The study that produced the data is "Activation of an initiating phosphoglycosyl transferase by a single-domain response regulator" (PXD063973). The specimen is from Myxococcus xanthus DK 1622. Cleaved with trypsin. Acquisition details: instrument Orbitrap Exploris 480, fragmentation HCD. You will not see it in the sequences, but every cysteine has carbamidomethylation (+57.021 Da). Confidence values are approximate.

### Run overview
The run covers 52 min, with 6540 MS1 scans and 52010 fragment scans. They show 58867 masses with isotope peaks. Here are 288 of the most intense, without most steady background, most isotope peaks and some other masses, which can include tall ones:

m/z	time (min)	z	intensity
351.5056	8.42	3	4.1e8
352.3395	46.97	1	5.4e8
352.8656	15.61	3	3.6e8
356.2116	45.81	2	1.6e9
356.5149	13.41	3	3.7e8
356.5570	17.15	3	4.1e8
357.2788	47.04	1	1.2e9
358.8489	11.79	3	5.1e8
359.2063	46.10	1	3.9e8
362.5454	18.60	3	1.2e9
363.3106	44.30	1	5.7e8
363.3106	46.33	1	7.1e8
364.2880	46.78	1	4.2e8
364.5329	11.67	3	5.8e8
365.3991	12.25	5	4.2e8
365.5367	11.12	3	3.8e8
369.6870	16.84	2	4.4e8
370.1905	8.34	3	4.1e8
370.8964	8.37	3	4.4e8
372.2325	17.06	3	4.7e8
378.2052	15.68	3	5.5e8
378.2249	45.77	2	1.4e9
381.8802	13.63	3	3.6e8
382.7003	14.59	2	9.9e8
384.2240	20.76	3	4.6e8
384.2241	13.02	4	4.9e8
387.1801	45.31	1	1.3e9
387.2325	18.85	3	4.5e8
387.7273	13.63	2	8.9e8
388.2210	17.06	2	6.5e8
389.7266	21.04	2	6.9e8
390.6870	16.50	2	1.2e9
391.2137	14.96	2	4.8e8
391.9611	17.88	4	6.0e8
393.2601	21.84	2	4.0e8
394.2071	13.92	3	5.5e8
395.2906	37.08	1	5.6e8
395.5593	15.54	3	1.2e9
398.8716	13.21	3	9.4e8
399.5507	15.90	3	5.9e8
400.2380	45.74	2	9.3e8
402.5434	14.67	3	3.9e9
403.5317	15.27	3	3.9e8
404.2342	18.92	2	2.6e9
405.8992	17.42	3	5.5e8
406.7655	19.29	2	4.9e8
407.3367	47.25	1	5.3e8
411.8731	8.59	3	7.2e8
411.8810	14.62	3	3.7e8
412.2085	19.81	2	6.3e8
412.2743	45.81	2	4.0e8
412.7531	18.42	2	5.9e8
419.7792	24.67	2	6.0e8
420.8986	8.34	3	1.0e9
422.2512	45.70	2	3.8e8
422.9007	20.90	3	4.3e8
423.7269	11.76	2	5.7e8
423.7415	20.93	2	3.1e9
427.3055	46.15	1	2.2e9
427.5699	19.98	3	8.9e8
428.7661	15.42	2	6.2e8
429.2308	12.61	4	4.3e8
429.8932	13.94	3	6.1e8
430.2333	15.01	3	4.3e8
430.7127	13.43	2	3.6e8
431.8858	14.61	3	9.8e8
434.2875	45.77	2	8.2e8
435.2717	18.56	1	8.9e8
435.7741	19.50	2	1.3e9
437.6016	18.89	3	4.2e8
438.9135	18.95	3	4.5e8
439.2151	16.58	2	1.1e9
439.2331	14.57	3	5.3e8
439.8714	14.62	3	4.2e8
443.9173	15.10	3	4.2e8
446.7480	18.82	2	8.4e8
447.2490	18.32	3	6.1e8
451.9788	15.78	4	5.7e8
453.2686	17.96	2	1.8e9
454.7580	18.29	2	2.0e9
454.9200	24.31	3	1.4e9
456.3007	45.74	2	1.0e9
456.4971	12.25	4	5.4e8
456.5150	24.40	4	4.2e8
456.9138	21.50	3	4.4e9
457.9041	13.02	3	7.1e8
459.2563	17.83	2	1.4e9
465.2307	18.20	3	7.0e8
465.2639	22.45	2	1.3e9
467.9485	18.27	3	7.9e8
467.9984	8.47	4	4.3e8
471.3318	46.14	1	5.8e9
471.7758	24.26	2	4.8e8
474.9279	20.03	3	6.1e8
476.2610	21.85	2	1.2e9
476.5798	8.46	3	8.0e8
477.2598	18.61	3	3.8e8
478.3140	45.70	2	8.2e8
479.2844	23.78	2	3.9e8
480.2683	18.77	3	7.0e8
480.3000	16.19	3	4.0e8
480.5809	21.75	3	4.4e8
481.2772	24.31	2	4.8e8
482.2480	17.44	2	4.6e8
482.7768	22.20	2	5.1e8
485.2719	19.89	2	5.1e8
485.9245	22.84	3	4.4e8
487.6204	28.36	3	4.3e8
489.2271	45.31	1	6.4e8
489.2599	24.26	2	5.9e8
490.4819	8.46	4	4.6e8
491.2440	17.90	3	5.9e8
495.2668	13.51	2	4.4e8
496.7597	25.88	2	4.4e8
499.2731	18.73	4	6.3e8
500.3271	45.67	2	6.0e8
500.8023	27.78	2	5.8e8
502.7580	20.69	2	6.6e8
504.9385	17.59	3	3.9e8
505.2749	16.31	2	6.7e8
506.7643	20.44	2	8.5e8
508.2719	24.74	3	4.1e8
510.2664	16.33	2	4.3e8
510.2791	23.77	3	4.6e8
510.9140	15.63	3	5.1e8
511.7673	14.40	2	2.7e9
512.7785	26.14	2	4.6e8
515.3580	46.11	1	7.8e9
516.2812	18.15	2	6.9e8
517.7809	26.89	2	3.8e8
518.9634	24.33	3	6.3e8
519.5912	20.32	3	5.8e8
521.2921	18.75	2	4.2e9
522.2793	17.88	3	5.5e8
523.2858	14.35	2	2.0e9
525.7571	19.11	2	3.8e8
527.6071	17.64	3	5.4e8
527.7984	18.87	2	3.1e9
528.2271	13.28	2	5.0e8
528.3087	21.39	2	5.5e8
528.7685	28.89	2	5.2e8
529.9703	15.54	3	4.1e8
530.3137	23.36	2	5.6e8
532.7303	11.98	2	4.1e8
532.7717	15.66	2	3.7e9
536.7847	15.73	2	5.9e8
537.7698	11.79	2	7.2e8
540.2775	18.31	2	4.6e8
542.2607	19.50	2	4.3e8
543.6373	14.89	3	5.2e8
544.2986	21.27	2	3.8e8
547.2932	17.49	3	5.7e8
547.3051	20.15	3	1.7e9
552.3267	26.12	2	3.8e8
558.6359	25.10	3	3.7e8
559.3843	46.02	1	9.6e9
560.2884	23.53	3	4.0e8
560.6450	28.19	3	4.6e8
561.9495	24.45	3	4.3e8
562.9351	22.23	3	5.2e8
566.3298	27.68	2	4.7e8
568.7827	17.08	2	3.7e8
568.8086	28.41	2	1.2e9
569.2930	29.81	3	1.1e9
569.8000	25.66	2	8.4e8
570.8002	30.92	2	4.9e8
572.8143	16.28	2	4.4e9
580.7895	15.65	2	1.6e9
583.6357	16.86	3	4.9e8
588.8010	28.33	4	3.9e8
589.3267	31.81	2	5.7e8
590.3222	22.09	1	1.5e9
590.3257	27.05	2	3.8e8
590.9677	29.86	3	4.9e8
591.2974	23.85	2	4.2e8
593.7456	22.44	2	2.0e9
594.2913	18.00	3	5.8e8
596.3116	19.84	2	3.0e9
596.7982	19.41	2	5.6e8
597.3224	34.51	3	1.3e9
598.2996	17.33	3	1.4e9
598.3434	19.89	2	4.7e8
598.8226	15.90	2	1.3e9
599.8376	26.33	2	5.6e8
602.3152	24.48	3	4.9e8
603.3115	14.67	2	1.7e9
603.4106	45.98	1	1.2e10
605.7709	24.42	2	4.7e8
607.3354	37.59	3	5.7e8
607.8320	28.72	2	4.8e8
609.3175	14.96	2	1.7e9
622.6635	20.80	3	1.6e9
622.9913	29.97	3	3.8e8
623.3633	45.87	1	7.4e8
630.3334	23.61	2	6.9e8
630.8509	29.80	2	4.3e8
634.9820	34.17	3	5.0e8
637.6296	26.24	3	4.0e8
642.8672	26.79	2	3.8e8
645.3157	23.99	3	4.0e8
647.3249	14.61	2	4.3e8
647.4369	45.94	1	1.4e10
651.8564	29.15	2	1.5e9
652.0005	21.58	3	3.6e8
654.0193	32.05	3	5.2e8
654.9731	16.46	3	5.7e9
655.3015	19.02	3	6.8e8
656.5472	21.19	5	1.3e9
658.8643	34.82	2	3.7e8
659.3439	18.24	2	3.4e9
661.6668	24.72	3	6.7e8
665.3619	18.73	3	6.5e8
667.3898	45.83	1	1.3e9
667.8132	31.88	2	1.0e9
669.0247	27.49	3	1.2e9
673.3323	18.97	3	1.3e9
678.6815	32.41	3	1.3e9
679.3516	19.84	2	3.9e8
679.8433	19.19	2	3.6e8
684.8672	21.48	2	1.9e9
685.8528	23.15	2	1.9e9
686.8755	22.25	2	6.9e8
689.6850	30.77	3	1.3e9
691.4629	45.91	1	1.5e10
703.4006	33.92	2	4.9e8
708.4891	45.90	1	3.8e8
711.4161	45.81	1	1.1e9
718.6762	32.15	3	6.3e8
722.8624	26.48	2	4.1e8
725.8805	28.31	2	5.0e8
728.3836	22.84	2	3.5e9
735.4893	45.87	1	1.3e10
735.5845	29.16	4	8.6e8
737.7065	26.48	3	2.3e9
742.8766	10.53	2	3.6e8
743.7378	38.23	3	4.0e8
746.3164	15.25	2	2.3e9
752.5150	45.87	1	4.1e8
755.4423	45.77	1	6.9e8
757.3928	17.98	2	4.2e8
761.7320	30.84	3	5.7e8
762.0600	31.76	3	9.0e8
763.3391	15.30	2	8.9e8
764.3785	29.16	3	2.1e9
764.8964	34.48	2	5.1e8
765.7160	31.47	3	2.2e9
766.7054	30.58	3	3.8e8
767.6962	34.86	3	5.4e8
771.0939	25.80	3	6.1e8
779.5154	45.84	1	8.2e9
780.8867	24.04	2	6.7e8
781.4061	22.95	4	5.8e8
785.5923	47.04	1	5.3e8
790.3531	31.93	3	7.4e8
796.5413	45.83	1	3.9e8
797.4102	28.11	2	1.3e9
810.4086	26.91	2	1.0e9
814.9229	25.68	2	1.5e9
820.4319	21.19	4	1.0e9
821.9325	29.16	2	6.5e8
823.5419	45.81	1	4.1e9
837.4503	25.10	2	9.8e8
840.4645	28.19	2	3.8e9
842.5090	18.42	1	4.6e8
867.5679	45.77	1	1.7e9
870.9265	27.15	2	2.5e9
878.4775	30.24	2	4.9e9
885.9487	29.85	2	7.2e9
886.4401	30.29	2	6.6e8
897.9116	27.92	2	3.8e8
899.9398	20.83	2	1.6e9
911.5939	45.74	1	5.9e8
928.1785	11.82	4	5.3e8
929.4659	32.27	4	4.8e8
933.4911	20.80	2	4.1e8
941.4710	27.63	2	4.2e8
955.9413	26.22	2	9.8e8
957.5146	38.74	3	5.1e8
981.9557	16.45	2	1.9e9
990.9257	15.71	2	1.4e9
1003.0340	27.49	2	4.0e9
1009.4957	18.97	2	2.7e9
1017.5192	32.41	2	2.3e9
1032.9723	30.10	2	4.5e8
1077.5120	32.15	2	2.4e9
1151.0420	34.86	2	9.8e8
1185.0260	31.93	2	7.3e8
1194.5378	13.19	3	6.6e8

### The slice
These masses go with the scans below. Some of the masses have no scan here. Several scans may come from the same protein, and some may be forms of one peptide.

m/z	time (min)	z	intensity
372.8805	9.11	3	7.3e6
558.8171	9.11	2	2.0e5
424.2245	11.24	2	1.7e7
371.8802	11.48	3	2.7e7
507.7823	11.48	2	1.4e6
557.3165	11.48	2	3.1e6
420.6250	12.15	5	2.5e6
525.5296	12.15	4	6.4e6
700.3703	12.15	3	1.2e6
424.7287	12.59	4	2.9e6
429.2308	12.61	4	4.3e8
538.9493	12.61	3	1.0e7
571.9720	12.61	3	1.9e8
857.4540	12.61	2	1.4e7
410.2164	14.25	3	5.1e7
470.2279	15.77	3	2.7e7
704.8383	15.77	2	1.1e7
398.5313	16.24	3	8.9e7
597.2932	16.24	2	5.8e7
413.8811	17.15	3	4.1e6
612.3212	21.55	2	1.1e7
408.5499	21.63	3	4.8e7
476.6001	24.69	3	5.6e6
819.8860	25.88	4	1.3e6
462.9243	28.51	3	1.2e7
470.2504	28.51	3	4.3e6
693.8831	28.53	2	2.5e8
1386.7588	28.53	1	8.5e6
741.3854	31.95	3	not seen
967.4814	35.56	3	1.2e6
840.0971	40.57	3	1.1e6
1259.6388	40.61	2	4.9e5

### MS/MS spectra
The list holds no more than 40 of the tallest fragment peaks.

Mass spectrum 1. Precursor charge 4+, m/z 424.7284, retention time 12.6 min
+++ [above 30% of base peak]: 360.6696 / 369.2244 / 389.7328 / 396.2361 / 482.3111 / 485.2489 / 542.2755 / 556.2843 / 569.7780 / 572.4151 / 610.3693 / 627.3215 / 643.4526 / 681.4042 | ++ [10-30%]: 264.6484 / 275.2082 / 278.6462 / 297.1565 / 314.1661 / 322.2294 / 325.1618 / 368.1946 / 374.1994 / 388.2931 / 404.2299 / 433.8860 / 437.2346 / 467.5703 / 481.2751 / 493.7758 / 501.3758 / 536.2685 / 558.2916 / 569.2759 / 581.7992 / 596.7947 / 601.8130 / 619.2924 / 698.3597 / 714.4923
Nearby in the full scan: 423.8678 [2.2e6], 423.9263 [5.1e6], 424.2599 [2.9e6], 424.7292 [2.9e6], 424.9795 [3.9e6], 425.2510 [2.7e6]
Proposed sequence: VT[-18.0106]ITHSSGLAKDEVEK, less likely or VTIT[-18.0106]HSSGLAKDEVEK, less likely
Source protein: Chaperone protein DnaK (dnaK, Q1D7I0), if the peptide is right
What each peak is, assuming the first: 619.2924 (y5), 374.1994 (y6 2+), 581.7992 (y11 2+), 433.8860 (y12 3+), 467.5703 (y13 3+)

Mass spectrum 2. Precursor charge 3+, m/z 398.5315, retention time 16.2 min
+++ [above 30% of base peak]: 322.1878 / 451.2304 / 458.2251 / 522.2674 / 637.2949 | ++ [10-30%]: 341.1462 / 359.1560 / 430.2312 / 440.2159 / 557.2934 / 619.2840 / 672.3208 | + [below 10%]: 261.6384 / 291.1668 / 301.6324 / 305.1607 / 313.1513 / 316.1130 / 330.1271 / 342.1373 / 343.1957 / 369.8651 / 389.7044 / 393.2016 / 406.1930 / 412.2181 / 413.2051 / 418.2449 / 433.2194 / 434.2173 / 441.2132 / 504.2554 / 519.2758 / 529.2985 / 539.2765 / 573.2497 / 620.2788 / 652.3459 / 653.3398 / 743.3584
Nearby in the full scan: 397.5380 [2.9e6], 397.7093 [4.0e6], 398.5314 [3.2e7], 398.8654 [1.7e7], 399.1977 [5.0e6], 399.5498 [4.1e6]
Proposed sequence: KDDVVDAEFR, almost certain
Source protein: Chaperone protein DnaK (dnaK, Q1D7I0)
What each peak is: 322.1878 (y2), 451.2304 (y3), 522.2674 (y4), 261.6384 (y4 2+), 637.2949 (y5), 359.1560 (b3), 458.2251 (b4), 557.2934 (b5), 672.3208 (b6), 743.3584 (b7), 305.1607 (y2-NH3), 433.2194 (y3-H2O), 504.2554 (y4-H2O), 619.2840 (y5-H2O), 341.1462 (b3-H2O), 440.2159 (b4-H2O), 430.2312 (a4), 529.2985 (a5), 316.1130 (int. DAE), 330.1271 (int. DDV)

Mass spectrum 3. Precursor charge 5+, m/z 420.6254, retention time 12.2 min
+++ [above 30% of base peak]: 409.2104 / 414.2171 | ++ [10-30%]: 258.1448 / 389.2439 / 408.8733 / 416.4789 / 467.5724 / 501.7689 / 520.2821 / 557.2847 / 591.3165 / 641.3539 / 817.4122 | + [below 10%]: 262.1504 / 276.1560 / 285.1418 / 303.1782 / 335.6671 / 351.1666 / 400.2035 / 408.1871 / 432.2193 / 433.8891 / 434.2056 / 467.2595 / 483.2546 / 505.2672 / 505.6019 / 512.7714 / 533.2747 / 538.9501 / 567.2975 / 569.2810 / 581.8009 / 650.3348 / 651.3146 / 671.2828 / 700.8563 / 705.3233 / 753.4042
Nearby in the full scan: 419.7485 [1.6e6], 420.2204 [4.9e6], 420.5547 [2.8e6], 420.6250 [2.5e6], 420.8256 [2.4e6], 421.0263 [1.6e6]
Proposed sequence: EQKVTITHSSGLAKDEVEK, highly likely
Source protein: Chaperone protein DnaK (dnaK, Q1D7I0)
What each peak is: 276.1560 (y2), 581.8009 (y11 2+), 650.3348 (y12 2+), 433.8891 (y12 3+), 700.8563 (y13 2+), 467.5724 (y13 3+), 505.2672 (y14 3+), 538.9501 (y15 3+), 512.7714 (b9 2+), 258.1448 (y2-H2O), 467.2595 (b4-H2O), 505.6019 (y14 3+ M+1)

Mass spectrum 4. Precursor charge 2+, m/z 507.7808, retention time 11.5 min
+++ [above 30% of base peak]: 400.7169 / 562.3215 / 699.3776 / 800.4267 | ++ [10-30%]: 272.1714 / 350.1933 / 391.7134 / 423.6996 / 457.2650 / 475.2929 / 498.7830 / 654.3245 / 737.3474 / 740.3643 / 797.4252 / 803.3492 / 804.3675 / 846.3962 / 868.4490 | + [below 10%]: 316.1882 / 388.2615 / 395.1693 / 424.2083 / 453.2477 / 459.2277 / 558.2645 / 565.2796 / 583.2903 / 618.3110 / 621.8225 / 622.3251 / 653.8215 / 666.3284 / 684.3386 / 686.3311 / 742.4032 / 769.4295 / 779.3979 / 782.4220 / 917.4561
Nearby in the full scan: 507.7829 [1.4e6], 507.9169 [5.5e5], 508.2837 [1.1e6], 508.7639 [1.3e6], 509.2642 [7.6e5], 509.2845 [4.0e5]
Proposed sequence: TITHSSGLAK, almost certain
Source protein: Chaperone protein DnaK (dnaK, Q1D7I0)
What each peak is: 388.2615 (y4), 475.2929 (y5), 562.3215 (y6), 699.3776 (y7), 350.1933 (y7 2+), 800.4267 (y8), 400.7169 (y8 2+), 457.2650 (y9 2+), 316.1882 (b3), 453.2477 (b4), 684.3386 (b7), 797.4252 (b8), 868.4490 (b9), 782.4220 (y8-H2O), 391.7134 (y8-H2O 2+), 666.3284 (b7-H2O), 779.3979 (b8-H2O), 498.7830 (precursor-H2O 2+)

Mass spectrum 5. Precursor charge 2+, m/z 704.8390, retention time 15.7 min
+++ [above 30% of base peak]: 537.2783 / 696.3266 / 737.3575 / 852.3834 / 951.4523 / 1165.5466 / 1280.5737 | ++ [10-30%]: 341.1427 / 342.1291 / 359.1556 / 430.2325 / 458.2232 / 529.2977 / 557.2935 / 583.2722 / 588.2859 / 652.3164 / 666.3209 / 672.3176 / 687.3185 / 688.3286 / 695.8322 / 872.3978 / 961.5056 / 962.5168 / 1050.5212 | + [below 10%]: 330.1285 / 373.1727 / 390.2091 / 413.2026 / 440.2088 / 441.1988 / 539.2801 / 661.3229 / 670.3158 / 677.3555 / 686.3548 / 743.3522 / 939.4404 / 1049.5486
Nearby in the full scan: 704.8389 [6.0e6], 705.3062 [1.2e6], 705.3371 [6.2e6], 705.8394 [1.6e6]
Relative to scan 2, the neutral mass is about 215.09 Da heavier. Shared peaks include that scan's b3, b4, b5, b6 and b7. Shifted by that mass: that scan's y2 to 537.2783 (y4 here), y3 to 666.3209 (y5 here), y4 to 737.3575 (y6 here), y5 to 852.3834 (y7 here).
Proposed sequence: KDDVVDAEFRQS, almost certain
Source protein: Chaperone protein DnaK (dnaK, Q1D7I0)
What each peak is: 390.2091 (y3), 537.2783 (y4), 666.3209 (y5), 737.3575 (y6), 852.3834 (y7), 951.4523 (y8), 1050.5212 (y9), 1165.5466 (y10), 583.2722 (y10 2+), 1280.5737 (y11), 359.1556 (b3), 458.2232 (b4), 557.2935 (b5), 672.3176 (b6), 743.3522 (b7), 872.3978 (b8), 588.2859 (b10 2+), 652.3164 (b11 2+), 341.1427 (b3-H2O), 342.1291 (b3-NH3), 440.2088 (b4-H2O), 441.1988 (b4-NH3), 539.2801 (b5-H2O), 430.2325 (a4), 529.2977 (a5), 695.8322 (precursor-H2O 2+), 696.3266 (precursor-NH3 2+), 330.1285 (int. DDV)

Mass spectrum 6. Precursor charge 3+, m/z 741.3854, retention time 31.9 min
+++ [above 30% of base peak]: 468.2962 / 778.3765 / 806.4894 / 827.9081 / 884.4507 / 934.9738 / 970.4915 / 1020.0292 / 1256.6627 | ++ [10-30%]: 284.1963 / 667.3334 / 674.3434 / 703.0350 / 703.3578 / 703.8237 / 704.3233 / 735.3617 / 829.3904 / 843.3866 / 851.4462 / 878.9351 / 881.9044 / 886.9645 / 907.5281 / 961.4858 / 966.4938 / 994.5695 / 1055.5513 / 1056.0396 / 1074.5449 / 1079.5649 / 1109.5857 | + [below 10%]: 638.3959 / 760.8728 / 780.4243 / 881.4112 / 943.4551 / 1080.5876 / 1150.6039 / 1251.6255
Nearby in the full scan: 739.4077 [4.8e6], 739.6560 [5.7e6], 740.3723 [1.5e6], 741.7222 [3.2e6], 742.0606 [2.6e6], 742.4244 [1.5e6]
Proposed sequence: DGQDKDAIKTALDALQAASYK, highly likely
Source protein: Chaperone protein DnaK (dnaK, Q1D7I0)
What each peak is: 667.3334 (y6), 780.4243 (y7), 851.4462 (y8), 966.4938 (y9), 1079.5649 (y10), 1150.6039 (y11), 703.0350 (y20 3+), 843.3866 (b8), 1256.6627 (b12)
Apparently also in the isolation window: LLFDSTPAGLPPVR, 2+, precursor 741.92. Ions: 638.3959 (y6), 806.4894 (y8), 907.5281 (y9), 994.5695 (y10), 1109.5857 (y11)

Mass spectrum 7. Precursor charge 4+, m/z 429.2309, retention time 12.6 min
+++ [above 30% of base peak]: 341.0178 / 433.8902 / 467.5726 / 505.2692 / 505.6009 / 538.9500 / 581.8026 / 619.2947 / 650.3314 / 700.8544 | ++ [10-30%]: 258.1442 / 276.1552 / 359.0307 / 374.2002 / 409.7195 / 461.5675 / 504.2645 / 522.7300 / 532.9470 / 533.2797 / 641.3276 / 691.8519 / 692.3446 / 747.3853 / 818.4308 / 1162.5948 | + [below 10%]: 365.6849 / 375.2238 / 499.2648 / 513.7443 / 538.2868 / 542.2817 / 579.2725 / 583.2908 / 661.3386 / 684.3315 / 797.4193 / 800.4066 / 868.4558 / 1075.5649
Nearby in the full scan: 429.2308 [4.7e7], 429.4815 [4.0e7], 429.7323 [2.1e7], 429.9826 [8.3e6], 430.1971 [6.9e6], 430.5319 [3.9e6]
Against scan 3, the neutral mass is about 385.20 Da lighter. Shared peaks include that scan's y2, y11 2+, y12 2+, y12 3+, y13 2+, y13 3+, y14 3+ and y15 3+.
Proposed sequence: VTITHSSGLAKDEVEK, almost certain
Source protein: Chaperone protein DnaK (dnaK, Q1D7I0)
What each peak is: 276.1552 (y2), 375.2238 (y3), 504.2645 (y4), 619.2947 (y5), 747.3853 (y6), 374.2002 (y6 2+), 818.4308 (y7), 409.7195 (y7 2+), 1075.5649 (y10), 538.2868 (y10 2+), 1162.5948 (y11), 581.8026 (y11 2+), 650.3314 (y12 2+), 433.8902 (y12 3+), 700.8544 (y13 2+), 467.5726 (y13 3+), 505.2692 (y14 3+), 538.9500 (y15 3+), 258.1442 (y2-H2O), 365.6849 (y6-NH3 2+), 641.3276 (y12-H2O 2+), 691.8519 (y13-H2O 2+), 692.3446 (y13-NH3 2+), 661.3386 (b13-H2O 2+), 505.6009 (y14 3+ M+1)

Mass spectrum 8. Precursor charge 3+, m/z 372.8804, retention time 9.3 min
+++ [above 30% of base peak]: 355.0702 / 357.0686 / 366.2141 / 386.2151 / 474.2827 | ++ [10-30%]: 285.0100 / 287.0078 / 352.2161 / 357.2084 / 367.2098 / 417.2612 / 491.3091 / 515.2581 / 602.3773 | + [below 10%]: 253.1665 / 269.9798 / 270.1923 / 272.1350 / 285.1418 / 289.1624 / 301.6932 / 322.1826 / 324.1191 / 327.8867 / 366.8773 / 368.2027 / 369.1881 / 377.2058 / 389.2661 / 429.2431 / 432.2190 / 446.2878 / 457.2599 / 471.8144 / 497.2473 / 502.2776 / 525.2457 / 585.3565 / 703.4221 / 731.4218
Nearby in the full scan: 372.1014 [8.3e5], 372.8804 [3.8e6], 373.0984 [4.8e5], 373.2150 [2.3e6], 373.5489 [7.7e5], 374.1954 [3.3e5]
Proposed sequence: RLFGKEPNR, almost certain
Source protein: Chaperone protein DnaK (dnaK, Q1D7I0)
What each peak is: 289.1624 (y2), 386.2151 (y3), 515.2581 (y4), 322.1826 (y5 2+), 270.1923 (b2), 417.2612 (b3), 474.2827 (b4), 602.3773 (b5), 301.6932 (b5 2+), 731.4218 (b6), 366.2141 (b6 2+), 272.1350 (y2-NH3), 368.2027 (y3-H2O), 369.1881 (y3-NH3), 497.2473 (y4-H2O), 253.1665 (b2-NH3), 457.2599 (b4-NH3), 585.3565 (b5-NH3), 357.2084 (b6-H2O 2+), 389.2661 (a3), 446.2878 (a4), 703.4221 (a6), 366.8773 (precursor-H2O 3+), 367.2098 (precursor-NH3 3+)

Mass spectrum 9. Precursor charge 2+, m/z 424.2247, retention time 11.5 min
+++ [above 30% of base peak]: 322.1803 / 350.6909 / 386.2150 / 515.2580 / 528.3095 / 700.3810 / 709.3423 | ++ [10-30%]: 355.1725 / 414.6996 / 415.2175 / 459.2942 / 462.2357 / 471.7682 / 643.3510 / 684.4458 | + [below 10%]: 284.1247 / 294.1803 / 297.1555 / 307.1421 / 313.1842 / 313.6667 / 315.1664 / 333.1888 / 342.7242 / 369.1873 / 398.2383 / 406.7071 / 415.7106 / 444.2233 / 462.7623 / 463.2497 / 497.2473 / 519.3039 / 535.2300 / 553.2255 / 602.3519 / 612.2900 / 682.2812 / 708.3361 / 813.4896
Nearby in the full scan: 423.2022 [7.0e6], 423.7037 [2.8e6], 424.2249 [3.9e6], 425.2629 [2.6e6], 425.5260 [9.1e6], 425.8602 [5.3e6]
Relative to scan 8, the neutral mass is about 269.18 Da lighter. The peaks in common include that scan's y3, y4 and y5 2+. Shifted by that mass: scan 8's b5 to 333.1888 (b3 here), b6 to 462.2357 (b4 here).
Proposed sequence: FGKEPNR, highly likely
Source protein: Chaperone protein DnaK (dnaK, Q1D7I0)
What each peak is: 386.2150 (y3), 515.2580 (y4), 643.3510 (y5), 322.1803 (y5 2+), 700.3810 (y6), 350.6909 (y6 2+), 333.1888 (b3), 462.2357 (b4), 369.1873 (y3-NH3), 497.2473 (y4-H2O), 313.6667 (y5-NH3 2+), 444.2233 (b4-H2O), 415.2175 (precursor-H2O 2+), 415.7106 (precursor-NH3 2+), 297.1555 (int. GKE-H2O), 315.1664 (int. GKE)

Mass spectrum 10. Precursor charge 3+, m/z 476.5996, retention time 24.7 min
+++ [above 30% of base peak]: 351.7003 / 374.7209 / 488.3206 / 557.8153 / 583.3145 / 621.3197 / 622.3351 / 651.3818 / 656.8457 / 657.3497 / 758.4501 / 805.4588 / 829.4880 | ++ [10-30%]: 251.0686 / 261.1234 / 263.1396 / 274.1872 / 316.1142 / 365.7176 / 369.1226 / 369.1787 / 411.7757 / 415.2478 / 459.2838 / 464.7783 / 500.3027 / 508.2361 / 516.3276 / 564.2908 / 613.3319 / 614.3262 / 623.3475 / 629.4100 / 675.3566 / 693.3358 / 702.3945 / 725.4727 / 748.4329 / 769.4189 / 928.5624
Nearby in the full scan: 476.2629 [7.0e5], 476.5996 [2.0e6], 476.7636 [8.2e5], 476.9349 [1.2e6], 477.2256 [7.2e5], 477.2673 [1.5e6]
Proposed sequence: ALEDAVAELNKVR, about even or ALEDAVAEINKVR, about even
Source protein: Chaperone protein DnaK (dnaK, Q1D7I0)
What each peak is, assuming the first: 274.1872 (y2), 516.3276 (y4), 629.4100 (y5), 758.4501 (y6), 829.4880 (y7), 415.2478 (y7 2+), 928.5624 (y8), 464.7783 (y8 2+), 500.3027 (y9 2+), 557.8153 (y10 2+), 622.3351 (y11 2+), 613.3319 (y11-H2O 2+), 316.1142 (int. EDA)

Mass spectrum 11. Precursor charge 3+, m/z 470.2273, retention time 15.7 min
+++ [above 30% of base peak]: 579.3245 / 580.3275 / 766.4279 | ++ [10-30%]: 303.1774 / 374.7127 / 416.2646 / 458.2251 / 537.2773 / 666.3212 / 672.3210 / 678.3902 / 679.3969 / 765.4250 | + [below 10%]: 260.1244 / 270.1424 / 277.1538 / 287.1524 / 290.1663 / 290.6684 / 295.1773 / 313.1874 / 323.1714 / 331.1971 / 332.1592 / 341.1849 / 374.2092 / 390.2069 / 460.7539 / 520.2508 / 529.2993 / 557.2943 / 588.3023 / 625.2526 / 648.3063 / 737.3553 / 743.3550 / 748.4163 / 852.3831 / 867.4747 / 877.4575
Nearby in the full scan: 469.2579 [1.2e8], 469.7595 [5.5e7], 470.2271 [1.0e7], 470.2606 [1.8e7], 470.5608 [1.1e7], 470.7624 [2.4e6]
The same neutral mass as scan 5, at another charge and at about the same time. Recurring here: scan 5's b5, b6, b7, y3, y4, y5, y6 and y7.
Proposed sequence: KDDVVDAEFRQS, almost certain
Source protein: Chaperone protein DnaK (dnaK, Q1D7I0)
What each peak is: 390.2069 (y3), 537.2773 (y4), 666.3212 (y5), 737.3553 (y6), 852.3831 (y7), 458.2251 (b4), 557.2943 (b5), 672.3210 (b6), 743.3550 (b7), 520.2508 (y4-NH3), 648.3063 (y5-H2O), 270.1424 (b5-H2O 2+), 529.2993 (a5)

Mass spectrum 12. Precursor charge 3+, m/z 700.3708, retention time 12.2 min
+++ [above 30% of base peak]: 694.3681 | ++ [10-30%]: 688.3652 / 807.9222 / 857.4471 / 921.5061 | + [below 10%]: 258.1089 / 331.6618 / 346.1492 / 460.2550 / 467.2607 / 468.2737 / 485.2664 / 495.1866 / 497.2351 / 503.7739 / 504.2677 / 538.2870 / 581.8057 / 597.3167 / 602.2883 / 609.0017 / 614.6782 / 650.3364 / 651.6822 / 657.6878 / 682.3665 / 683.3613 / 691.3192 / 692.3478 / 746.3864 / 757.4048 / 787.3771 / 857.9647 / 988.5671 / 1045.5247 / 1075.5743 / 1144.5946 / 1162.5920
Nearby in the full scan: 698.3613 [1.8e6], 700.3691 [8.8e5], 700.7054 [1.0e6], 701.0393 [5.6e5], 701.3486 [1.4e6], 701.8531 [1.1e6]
Relative to scan 7, the neutral mass is about 385.20 Da heavier. Recurring here: that scan's y4, y10, y10 2+, y11, y11 2+ and y12 2+.
Proposed sequence: EQKVTITHSSGLAKDEVEK, highly likely
Source protein: Chaperone protein DnaK (dnaK, Q1D7I0)
What each peak is: 504.2677 (y4), 1075.5743 (y10), 538.2870 (y10 2+), 1162.5920 (y11), 581.8057 (y11 2+), 650.3364 (y12 2+), 757.4048 (y14 2+), 807.9222 (y15 2+), 857.4471 (y16 2+), 921.5061 (y17 2+), 258.1089 (b2), 485.2664 (b4), 1144.5946 (y11-H2O), 692.3478 (y13-NH3 2+), 467.2607 (b4-H2O), 682.3665 (b6-NH3), 460.2550 (b8-H2O 2+), 503.7739 (b9-H2O 2+), 694.3681 (precursor-H2O 3+)

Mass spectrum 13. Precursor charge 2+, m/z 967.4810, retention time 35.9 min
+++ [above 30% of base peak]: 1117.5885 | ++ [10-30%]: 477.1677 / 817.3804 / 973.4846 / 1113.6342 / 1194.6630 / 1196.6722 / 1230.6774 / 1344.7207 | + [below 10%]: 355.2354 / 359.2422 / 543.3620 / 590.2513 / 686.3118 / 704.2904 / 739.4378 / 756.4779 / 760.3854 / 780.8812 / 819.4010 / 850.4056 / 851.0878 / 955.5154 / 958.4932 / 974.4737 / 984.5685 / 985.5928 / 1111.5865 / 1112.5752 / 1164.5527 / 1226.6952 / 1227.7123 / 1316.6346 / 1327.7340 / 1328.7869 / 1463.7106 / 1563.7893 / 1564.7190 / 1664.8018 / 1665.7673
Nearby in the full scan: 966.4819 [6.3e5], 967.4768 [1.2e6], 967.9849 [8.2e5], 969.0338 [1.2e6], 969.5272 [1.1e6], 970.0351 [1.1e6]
Proposed sequence: METDINLPFLTADATGPK, highly likely
Source protein: Chaperone protein DnaK (dnaK, Q1D7I0)
What each peak is: 760.3854 (y8), 1117.5885 (y11), 1230.6774 (y12), 1344.7207 (y13), 477.1677 (b4), 590.2513 (b5), 704.2904 (b6), 817.3804 (b7)

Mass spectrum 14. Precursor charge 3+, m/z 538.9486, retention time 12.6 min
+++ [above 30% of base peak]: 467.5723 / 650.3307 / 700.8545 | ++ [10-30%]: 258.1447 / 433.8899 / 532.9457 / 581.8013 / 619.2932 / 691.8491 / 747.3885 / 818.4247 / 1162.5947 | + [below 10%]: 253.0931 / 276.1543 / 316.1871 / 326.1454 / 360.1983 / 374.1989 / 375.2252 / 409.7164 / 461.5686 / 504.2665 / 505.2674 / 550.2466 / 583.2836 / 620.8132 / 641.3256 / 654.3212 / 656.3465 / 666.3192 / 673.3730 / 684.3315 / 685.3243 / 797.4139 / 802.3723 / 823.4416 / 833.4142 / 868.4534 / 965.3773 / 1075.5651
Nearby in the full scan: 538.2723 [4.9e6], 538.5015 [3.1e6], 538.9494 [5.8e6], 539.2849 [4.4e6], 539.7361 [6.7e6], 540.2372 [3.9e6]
Relative to scan 7, the neutral mass is about 99.07 Da lighter. The two peak together, so the shorter may have broken off the longer in the ion source. Recurring here: that scan's y10, y11, y11 2+, y12 2+, y12 3+, y13 2+, y13 3+ and y14 3+.
Proposed sequence: TITHSSGLAKDEVEK, almost certain
Source protein: Chaperone protein DnaK (dnaK, Q1D7I0)
What each peak is: 276.1543 (y2), 375.2252 (y3), 504.2665 (y4), 619.2932 (y5), 747.3885 (y6), 374.1989 (y6 2+), 818.4247 (y7), 409.7164 (y7 2+), 1075.5651 (y10), 1162.5947 (y11), 581.8013 (y11 2+), 650.3307 (y12 2+), 433.8899 (y12 3+), 700.8545 (y13 2+), 467.5723 (y13 3+), 505.2674 (y14 3+), 316.1871 (b3), 684.3315 (b7), 797.4139 (b8), 868.4534 (b9), 620.8132 (b12 2+), 258.1447 (y2-H2O), 641.3256 (y12-H2O 2+), 691.8491 (y13-H2O 2+), 666.3192 (b7-H2O), 532.9457 (precursor-H2O 3+), 326.1454 (int. THS)

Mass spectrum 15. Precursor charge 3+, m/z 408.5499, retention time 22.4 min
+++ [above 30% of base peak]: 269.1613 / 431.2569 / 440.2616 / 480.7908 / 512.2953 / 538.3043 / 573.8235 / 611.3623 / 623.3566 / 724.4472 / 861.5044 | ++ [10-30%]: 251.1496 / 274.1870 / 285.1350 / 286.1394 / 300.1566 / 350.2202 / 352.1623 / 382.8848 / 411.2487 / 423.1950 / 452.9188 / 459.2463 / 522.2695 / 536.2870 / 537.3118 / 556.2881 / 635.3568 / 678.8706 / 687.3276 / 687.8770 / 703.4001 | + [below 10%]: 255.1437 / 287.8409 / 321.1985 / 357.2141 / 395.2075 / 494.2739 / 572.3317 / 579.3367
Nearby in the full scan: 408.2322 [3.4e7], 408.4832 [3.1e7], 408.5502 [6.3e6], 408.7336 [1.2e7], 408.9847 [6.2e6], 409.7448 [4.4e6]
Proposed sequence: FHLTGMPPAPR, highly likely
Source protein: Chaperone protein DnaK (dnaK, Q1D7I0)
What each peak is: 440.2616 (y4), 537.3118 (y5), 269.1613 (y5 2+), 285.1350 (b2), 556.2881 (b5), 687.3276 (b6), 255.1437 (y2-NH3)
Apparently also in the isolation window: ALAEVADVHLVTHVR, 4+, precursor 408.23. Ions: 274.1870 (y2), 411.2487 (y3), 512.2953 (y4), 611.3623 (y5), 724.4472 (y6), 861.5044 (y7)

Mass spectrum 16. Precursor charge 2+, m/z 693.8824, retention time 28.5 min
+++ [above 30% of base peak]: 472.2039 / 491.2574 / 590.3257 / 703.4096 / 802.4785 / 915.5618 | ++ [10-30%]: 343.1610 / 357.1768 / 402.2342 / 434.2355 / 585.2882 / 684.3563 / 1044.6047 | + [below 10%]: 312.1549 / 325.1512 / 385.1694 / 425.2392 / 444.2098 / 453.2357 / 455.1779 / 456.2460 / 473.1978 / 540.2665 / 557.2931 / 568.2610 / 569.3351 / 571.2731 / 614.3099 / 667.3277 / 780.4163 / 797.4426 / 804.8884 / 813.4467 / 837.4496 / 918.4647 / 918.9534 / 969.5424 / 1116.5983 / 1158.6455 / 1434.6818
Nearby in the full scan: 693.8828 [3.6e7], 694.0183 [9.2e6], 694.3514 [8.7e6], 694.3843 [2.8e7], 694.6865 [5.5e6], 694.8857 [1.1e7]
Proposed sequence: DLNEIVLVGGTTR, almost certain
Source protein: Chaperone protein DnaK (dnaK, Q1D7I0)
What each peak is: 434.2355 (y4), 491.2574 (y5), 590.3257 (y6), 703.4096 (y7), 802.4785 (y8), 915.5618 (y9), 1044.6047 (y10), 1158.6455 (y11), 343.1610 (b3), 472.2039 (b4), 585.2882 (b5), 684.3563 (b6), 797.4426 (b7), 325.1512 (b3-H2O), 455.1779 (b4-NH3), 568.2610 (b5-NH3), 667.3277 (b6-NH3), 780.4163 (b7-NH3), 444.2098 (a4), 557.2931 (a5), 357.1768 (int. LNE), 456.2460 (int. NEIV)
Apparently also in the isolation window: IMAGVDTEFFGVAKPDPSAK, 3+, precursor 694.02. Ions: 402.2342 (y4), 614.3099 (y6), 813.4467 (y8), 969.5424 (y10), 1116.5983 (y11)

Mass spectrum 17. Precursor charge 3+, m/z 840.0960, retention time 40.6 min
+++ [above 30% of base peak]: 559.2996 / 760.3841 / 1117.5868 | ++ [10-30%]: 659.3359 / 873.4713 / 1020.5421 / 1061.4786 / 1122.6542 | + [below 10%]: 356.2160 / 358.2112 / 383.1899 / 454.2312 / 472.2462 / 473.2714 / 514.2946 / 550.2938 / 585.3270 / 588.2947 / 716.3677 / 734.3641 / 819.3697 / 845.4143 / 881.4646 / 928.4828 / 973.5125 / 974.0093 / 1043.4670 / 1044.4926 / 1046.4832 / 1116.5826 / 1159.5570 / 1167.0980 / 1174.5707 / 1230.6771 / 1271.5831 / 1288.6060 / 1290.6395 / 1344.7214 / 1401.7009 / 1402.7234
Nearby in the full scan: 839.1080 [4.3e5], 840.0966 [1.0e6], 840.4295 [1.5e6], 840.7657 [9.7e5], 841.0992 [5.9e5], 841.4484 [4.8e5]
Relative to scan 13, this peptide measures about 584.32 Da heavier. The peaks in common include scan 13's y8, y11, y12 and y13. Moved by the same mass: that scan's b4 to 1061.4786 (b10 here), b5 to 1174.5707 (b11 here), b6 to 1288.6060 (b12 here), b7 to 1401.7009 (b13 here).
Proposed sequence: IELSAAMETDINLPFLTADATGPK, almost certain
Source protein: Chaperone protein DnaK (dnaK, Q1D7I0)
What each peak is: 473.2714 (y5), 588.2947 (y6), 659.3359 (y7), 760.3841 (y8), 873.4713 (y9), 1020.5421 (y10), 1117.5868 (y11), 559.2996 (y11 2+), 1230.6771 (y12), 1344.7214 (y13), 356.2160 (b3), 514.2946 (b5), 585.3270 (b6), 716.3677 (b7), 845.4143 (b8), 1061.4786 (b10), 1174.5707 (b11), 1288.6060 (b12), 1401.7009 (b13), 550.2938 (y11-H2O 2+), 1043.4670 (b10-H2O), 1271.5831 (b12-NH3), 358.2112 (int. LPF)

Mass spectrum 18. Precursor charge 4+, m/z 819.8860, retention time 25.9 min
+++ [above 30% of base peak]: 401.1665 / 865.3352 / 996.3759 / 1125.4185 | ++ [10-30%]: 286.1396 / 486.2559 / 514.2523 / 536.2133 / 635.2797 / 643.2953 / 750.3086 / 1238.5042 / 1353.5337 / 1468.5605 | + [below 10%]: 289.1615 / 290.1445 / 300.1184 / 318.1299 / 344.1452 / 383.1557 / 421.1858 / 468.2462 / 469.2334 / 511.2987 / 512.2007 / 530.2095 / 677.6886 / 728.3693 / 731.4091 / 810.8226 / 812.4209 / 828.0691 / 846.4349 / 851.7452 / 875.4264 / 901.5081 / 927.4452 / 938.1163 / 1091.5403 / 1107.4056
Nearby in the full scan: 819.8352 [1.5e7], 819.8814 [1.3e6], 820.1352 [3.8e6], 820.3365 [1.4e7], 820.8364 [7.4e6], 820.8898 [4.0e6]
Proposed sequence: SETFSTAADGQTQVEIHVLQGEREMAGDNR, highly likely
Source protein: Chaperone protein DnaK (dnaK, Q1D7I0)
What each peak is: 289.1615 (y2), 927.4452 (y16 2+), 1091.5403 (y19 2+), 828.0691 (y22 3+), 851.7452 (y23 3+), 875.4264 (y24 3+), 938.1163 (y26 3+), 318.1299 (b3), 300.1184 (b3-H2O), 635.2797 (b6-H2O)
Apparently also in the isolation window: GLDDIEMDDVDMDR, 2+, precursor 819.84. Ions: 286.1396 (b3), 290.1445 (y2), 401.1665 (b4), 421.1858 (y3), 514.2523 (b5), 536.2133 (y4), 643.2953 (b6), 750.3086 (y6), 865.3352 (y7), 996.3759 (y8), 1125.4185 (y9), 1238.5042 (y10), 1353.5337 (y11), 1468.5605 (y12)

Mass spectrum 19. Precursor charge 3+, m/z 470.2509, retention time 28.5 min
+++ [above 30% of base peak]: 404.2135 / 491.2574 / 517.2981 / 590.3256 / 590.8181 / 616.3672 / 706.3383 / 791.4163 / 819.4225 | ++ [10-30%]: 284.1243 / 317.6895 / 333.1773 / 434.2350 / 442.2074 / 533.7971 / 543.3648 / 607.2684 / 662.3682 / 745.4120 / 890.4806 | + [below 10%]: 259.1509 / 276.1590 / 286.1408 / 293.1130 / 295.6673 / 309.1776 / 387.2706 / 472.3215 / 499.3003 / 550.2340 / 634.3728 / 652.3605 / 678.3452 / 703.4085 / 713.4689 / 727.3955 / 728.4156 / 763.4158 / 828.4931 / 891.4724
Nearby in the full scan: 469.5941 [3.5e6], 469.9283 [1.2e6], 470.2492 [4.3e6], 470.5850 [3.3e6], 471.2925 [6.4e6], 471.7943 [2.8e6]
Compared with scan 16, the neutral mass is about 21.98 Da heavier. The peaks in common include scan 16's y4, y5, y6 and y7. Shifted by that mass: scan 16's b5 to 607.2684, b6 to 706.3383, b7 to 819.4225.
Proposed sequence: DLNEIVLVGGTTR and a sodium ion in place of a proton (+21.982 Da), position not fixed by the fragments, highly likely
Source protein: Chaperone protein DnaK (dnaK, Q1D7I0)
What each peak is: 434.2350 (y4), 491.2574 (y5), 590.3256 (y6), 295.6673 (y6 2+), 703.4085 (y7), 533.7971 (y10 2+), 590.8181 (y11 2+), 607.2684 (b5), 706.3383 (b6), 819.4225 (b7), 678.3452 (a6)

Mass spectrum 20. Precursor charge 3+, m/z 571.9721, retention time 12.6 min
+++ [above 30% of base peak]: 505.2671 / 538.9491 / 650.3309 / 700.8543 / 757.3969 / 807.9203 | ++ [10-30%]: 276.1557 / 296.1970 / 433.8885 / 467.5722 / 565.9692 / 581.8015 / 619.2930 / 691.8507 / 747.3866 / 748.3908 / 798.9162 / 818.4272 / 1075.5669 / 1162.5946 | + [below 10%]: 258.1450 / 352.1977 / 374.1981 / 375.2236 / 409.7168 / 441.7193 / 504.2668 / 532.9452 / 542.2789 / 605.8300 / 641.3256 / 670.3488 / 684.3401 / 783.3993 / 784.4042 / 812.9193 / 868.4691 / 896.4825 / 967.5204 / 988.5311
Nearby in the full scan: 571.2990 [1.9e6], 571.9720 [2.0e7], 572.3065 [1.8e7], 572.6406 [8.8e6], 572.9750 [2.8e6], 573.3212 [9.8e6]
Same neutral mass as scan 7, in a different charge state and at about the same time. Recurring here: scan 7's y10, y11, y11 2+, y12 2+, y13 2+, y13 3+, y14 3+ and y15 3+.
Proposed sequence: VTITHSSGLAKDEVEK, almost certain
Source protein: Chaperone protein DnaK (dnaK, Q1D7I0)
What each peak is: 276.1557 (y2), 375.2236 (y3), 504.2668 (y4), 619.2930 (y5), 747.3866 (y6), 374.1981 (y6 2+), 818.4272 (y7), 409.7168 (y7 2+), 988.5311 (y9), 1075.5669 (y10), 1162.5946 (y11), 581.8015 (y11 2+), 650.3309 (y12 2+), 700.8543 (y13 2+), 467.5722 (y13 3+), 757.3969 (y14 2+), 505.2671 (y14 3+), 807.9203 (y15 2+), 538.9491 (y15 3+), 783.3993 (b8), 896.4825 (b9), 967.5204 (b10), 605.8300 (b12 2+), 670.3488 (b13 2+), 784.4042 (b15 2+), 258.1450 (y2-H2O), 641.3256 (y12-H2O 2+), 691.8507 (y13-H2O 2+), 748.3908 (y14-H2O 2+), 798.9162 (y15-H2O 2+), 296.1970 (b3-H2O), 565.9692 (precursor-H2O 3+), 352.1977 (int. ITH)

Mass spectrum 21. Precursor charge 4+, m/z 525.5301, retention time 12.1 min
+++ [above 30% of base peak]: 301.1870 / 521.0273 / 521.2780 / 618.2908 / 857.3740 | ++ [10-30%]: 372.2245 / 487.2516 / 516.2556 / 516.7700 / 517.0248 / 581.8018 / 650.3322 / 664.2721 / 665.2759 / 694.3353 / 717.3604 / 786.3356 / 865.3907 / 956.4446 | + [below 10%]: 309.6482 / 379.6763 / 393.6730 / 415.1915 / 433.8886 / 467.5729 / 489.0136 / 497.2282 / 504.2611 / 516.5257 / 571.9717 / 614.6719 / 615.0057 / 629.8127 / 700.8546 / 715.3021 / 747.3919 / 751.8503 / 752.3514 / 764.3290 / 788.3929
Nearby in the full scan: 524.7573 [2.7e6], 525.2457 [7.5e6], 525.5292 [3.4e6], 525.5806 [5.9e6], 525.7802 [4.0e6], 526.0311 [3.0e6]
The same neutral mass as scan 3, in a different charge state and at about the same time. The peaks in common include scan 3's y11 2+, y12 2+, y12 3+, y13 2+ and y13 3+.
Proposed sequence: EQKVTITHSSGLAKDEVEK, highly likely
Source protein: Chaperone protein DnaK (dnaK, Q1D7I0)
What each peak is: 747.3919 (y6), 581.8018 (y11 2+), 650.3322 (y12 2+), 433.8886 (y12 3+), 700.8546 (y13 2+), 467.5729 (y13 3+), 571.9717 (y16 3+), 614.6719 (y17 3+), 521.0273 (precursor-H2O 4+), 521.2780 (precursor-NH3 4+), 615.0057 (y17 3+ M+1)
Apparently also in the isolation window: ADEQRDAAVMDAPGK, 3+, precursor 525.25. Ions: 301.1870 (y3), 372.2245 (y4), 487.2516 (y5), 618.2908 (y6), 715.3021 (b6), 717.3604 (y7), 786.3356 (b7), 788.3929 (y8), 857.3740 (b8), 956.4446 (b9)

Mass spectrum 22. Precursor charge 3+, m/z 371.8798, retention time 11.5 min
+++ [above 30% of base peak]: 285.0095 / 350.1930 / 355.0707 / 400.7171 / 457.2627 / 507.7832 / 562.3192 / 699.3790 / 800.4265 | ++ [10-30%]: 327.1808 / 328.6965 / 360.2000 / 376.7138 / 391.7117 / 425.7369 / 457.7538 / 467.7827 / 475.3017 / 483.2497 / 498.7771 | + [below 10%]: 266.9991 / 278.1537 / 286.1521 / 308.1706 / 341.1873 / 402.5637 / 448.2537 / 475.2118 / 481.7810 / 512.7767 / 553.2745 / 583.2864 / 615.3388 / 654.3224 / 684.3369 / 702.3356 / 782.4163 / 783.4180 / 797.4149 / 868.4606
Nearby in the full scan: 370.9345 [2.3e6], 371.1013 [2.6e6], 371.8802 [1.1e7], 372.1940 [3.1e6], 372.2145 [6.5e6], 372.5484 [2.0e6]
Relative to scan 4, the neutral mass is about 99.07 Da heavier. The two peak together, so the shorter may have broken off the longer in the ion source. Shared peaks include that scan's y6, y7, y7 2+, y8, y8 2+ and y9 2+.
Proposed sequence: VTITHSSGLAK, almost certain
Source protein: Chaperone protein DnaK (dnaK, Q1D7I0)
What each peak is: 562.3192 (y6), 699.3790 (y7), 350.1930 (y7 2+), 800.4265 (y8), 400.7171 (y8 2+), 457.2627 (y9 2+), 507.7832 (y10 2+), 341.1873 (y7-H2O 2+), 782.4163 (y8-H2O), 391.7117 (y8-H2O 2+), 448.2537 (y9-H2O 2+), 498.7771 (y10-H2O 2+)

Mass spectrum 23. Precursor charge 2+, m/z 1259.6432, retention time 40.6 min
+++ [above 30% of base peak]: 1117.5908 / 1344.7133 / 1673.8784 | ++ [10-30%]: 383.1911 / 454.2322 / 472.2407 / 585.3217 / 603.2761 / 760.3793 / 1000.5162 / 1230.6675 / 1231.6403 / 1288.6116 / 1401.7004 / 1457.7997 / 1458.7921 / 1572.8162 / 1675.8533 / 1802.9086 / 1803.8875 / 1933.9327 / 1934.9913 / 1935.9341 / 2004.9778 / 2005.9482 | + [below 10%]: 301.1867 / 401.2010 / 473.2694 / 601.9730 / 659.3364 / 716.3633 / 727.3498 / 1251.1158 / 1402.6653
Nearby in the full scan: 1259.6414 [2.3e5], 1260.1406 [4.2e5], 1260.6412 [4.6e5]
Same neutral mass as scan 17, in a different charge state and at about the same time. The peaks in common include scan 17's b12, b13, y5, y7, y8, y11, y12 and y13.
Proposed sequence: IELSAAMETDINLPFLTADATGPK, almost certain
Source protein: Chaperone protein DnaK (dnaK, Q1D7I0)
What each peak is: 301.1867 (y3), 473.2694 (y5), 659.3364 (y7), 760.3793 (y8), 1117.5908 (y11), 1230.6675 (y12), 1344.7133 (y13), 1457.7997 (y14), 1572.8162 (y15), 1673.8784 (y16), 1802.9086 (y17), 1933.9327 (y18), 2004.9778 (y19), 585.3217 (b6), 716.3633 (b7), 1288.6116 (b12), 1401.7004 (b13), 1251.1158 (precursor-NH3 2+), 401.2010 (int. ELSA), 1458.7921 (y14 M+1)

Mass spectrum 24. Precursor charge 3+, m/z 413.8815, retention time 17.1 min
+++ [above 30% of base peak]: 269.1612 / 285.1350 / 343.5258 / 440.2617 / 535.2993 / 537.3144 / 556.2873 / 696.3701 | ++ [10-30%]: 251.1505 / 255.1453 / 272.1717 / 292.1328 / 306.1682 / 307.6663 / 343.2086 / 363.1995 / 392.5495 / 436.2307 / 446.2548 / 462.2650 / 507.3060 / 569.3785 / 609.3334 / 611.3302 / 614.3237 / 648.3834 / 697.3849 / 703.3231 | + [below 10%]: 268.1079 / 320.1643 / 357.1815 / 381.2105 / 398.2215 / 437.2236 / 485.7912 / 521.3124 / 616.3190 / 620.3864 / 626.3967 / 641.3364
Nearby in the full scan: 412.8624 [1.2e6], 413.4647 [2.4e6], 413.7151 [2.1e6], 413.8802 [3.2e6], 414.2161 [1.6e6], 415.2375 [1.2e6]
Relative to scan 15, the neutral mass is about 15.99 Da heavier. Recurring here: that scan's b2, b5, y4, y5 and y5 2+. Moved by the same mass: that scan's b6 to 703.3231.
Proposed sequence: FHLTGM[+15.9949]PPAPR, almost certain
Source protein: Chaperone protein DnaK (dnaK, Q1D7I0)
What each peak is: 272.1717 (y2), 343.2086 (y3), 440.2617 (y4), 537.3144 (y5), 269.1612 (y5 2+), 285.1350 (b2), 398.2215 (b3), 556.2873 (b5), 703.3231 (b6), 255.1453 (y2-NH3), 392.5495 (precursor-CH4SO 3+), 251.1505 (int. HL)

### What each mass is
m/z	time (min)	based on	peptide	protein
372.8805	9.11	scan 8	RLFGKEPNR	dnaK
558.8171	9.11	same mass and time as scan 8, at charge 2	RLFGKEPNR	dnaK
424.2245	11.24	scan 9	FGKEPNR	dnaK
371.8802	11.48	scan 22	VTITHSSGLAK	dnaK
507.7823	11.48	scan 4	TITHSSGLAK	dnaK
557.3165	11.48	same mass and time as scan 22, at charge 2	VTITHSSGLAK	dnaK
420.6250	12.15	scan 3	EQKVTITHSSGLAKDEVEK	dnaK
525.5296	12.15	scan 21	EQKVTITHSSGLAKDEVEK	dnaK
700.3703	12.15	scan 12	EQKVTITHSSGLAKDEVEK	dnaK
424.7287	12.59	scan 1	VT[-18.0106]ITHSSGLAKDEVEK (only a guess)	dnaK, if the peptide is right
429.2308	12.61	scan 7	VTITHSSGLAKDEVEK	dnaK
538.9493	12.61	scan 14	TITHSSGLAKDEVEK	dnaK
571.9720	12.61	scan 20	VTITHSSGLAKDEVEK	dnaK
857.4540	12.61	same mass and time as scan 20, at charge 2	VTITHSSGLAKDEVEK	dnaK
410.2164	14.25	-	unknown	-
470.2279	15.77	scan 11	KDDVVDAEFRQS	dnaK
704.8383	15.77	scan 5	KDDVVDAEFRQS	dnaK
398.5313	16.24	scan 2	KDDVVDAEFR	dnaK
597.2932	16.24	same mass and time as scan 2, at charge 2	KDDVVDAEFR	dnaK
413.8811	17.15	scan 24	FHLTGM[+15.9949]PPAPR	dnaK
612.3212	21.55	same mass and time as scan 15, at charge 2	FHLTGMPPAPR	dnaK
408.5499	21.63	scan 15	FHLTGMPPAPR	dnaK
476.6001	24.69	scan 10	ALEDAVAELNKVR (I or L uncertain)	dnaK
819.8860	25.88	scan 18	SETFSTAADGQTQVEIHVLQGEREMAGDNR	dnaK
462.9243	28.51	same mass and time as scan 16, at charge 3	DLNEIVLVGGTTR	dnaK
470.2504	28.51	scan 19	DLNEIVLVGGTTR + a sodium ion in place of a proton (+21.982 Da) (site open)	dnaK
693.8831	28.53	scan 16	DLNEIVLVGGTTR	dnaK
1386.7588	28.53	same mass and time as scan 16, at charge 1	DLNEIVLVGGTTR	dnaK
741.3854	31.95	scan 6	DGQDKDAIKTALDALQAASYK	dnaK
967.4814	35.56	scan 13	METDINLPFLTADATGPK	dnaK
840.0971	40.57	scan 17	IELSAAMETDINLPFLTADATGPK	dnaK
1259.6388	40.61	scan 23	IELSAAMETDINLPFLTADATGPK	dnaK

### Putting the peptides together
- Scans 2, 3, 4, 5, 6, 7, 8, 9, 10, 11, 12, 13, 14, 15, 16, 17, 18, 19, 20, 21, 22, 23 and 24: 16 peptides of Chaperone protein DnaK (dnaK, Q1D7I0). These scans cover residues 264-287, 326-338, 348-356, 416-445, 450-460, 489-507, 557-590 and 625-636 of its 636 residues. Scan 1 may belong here too.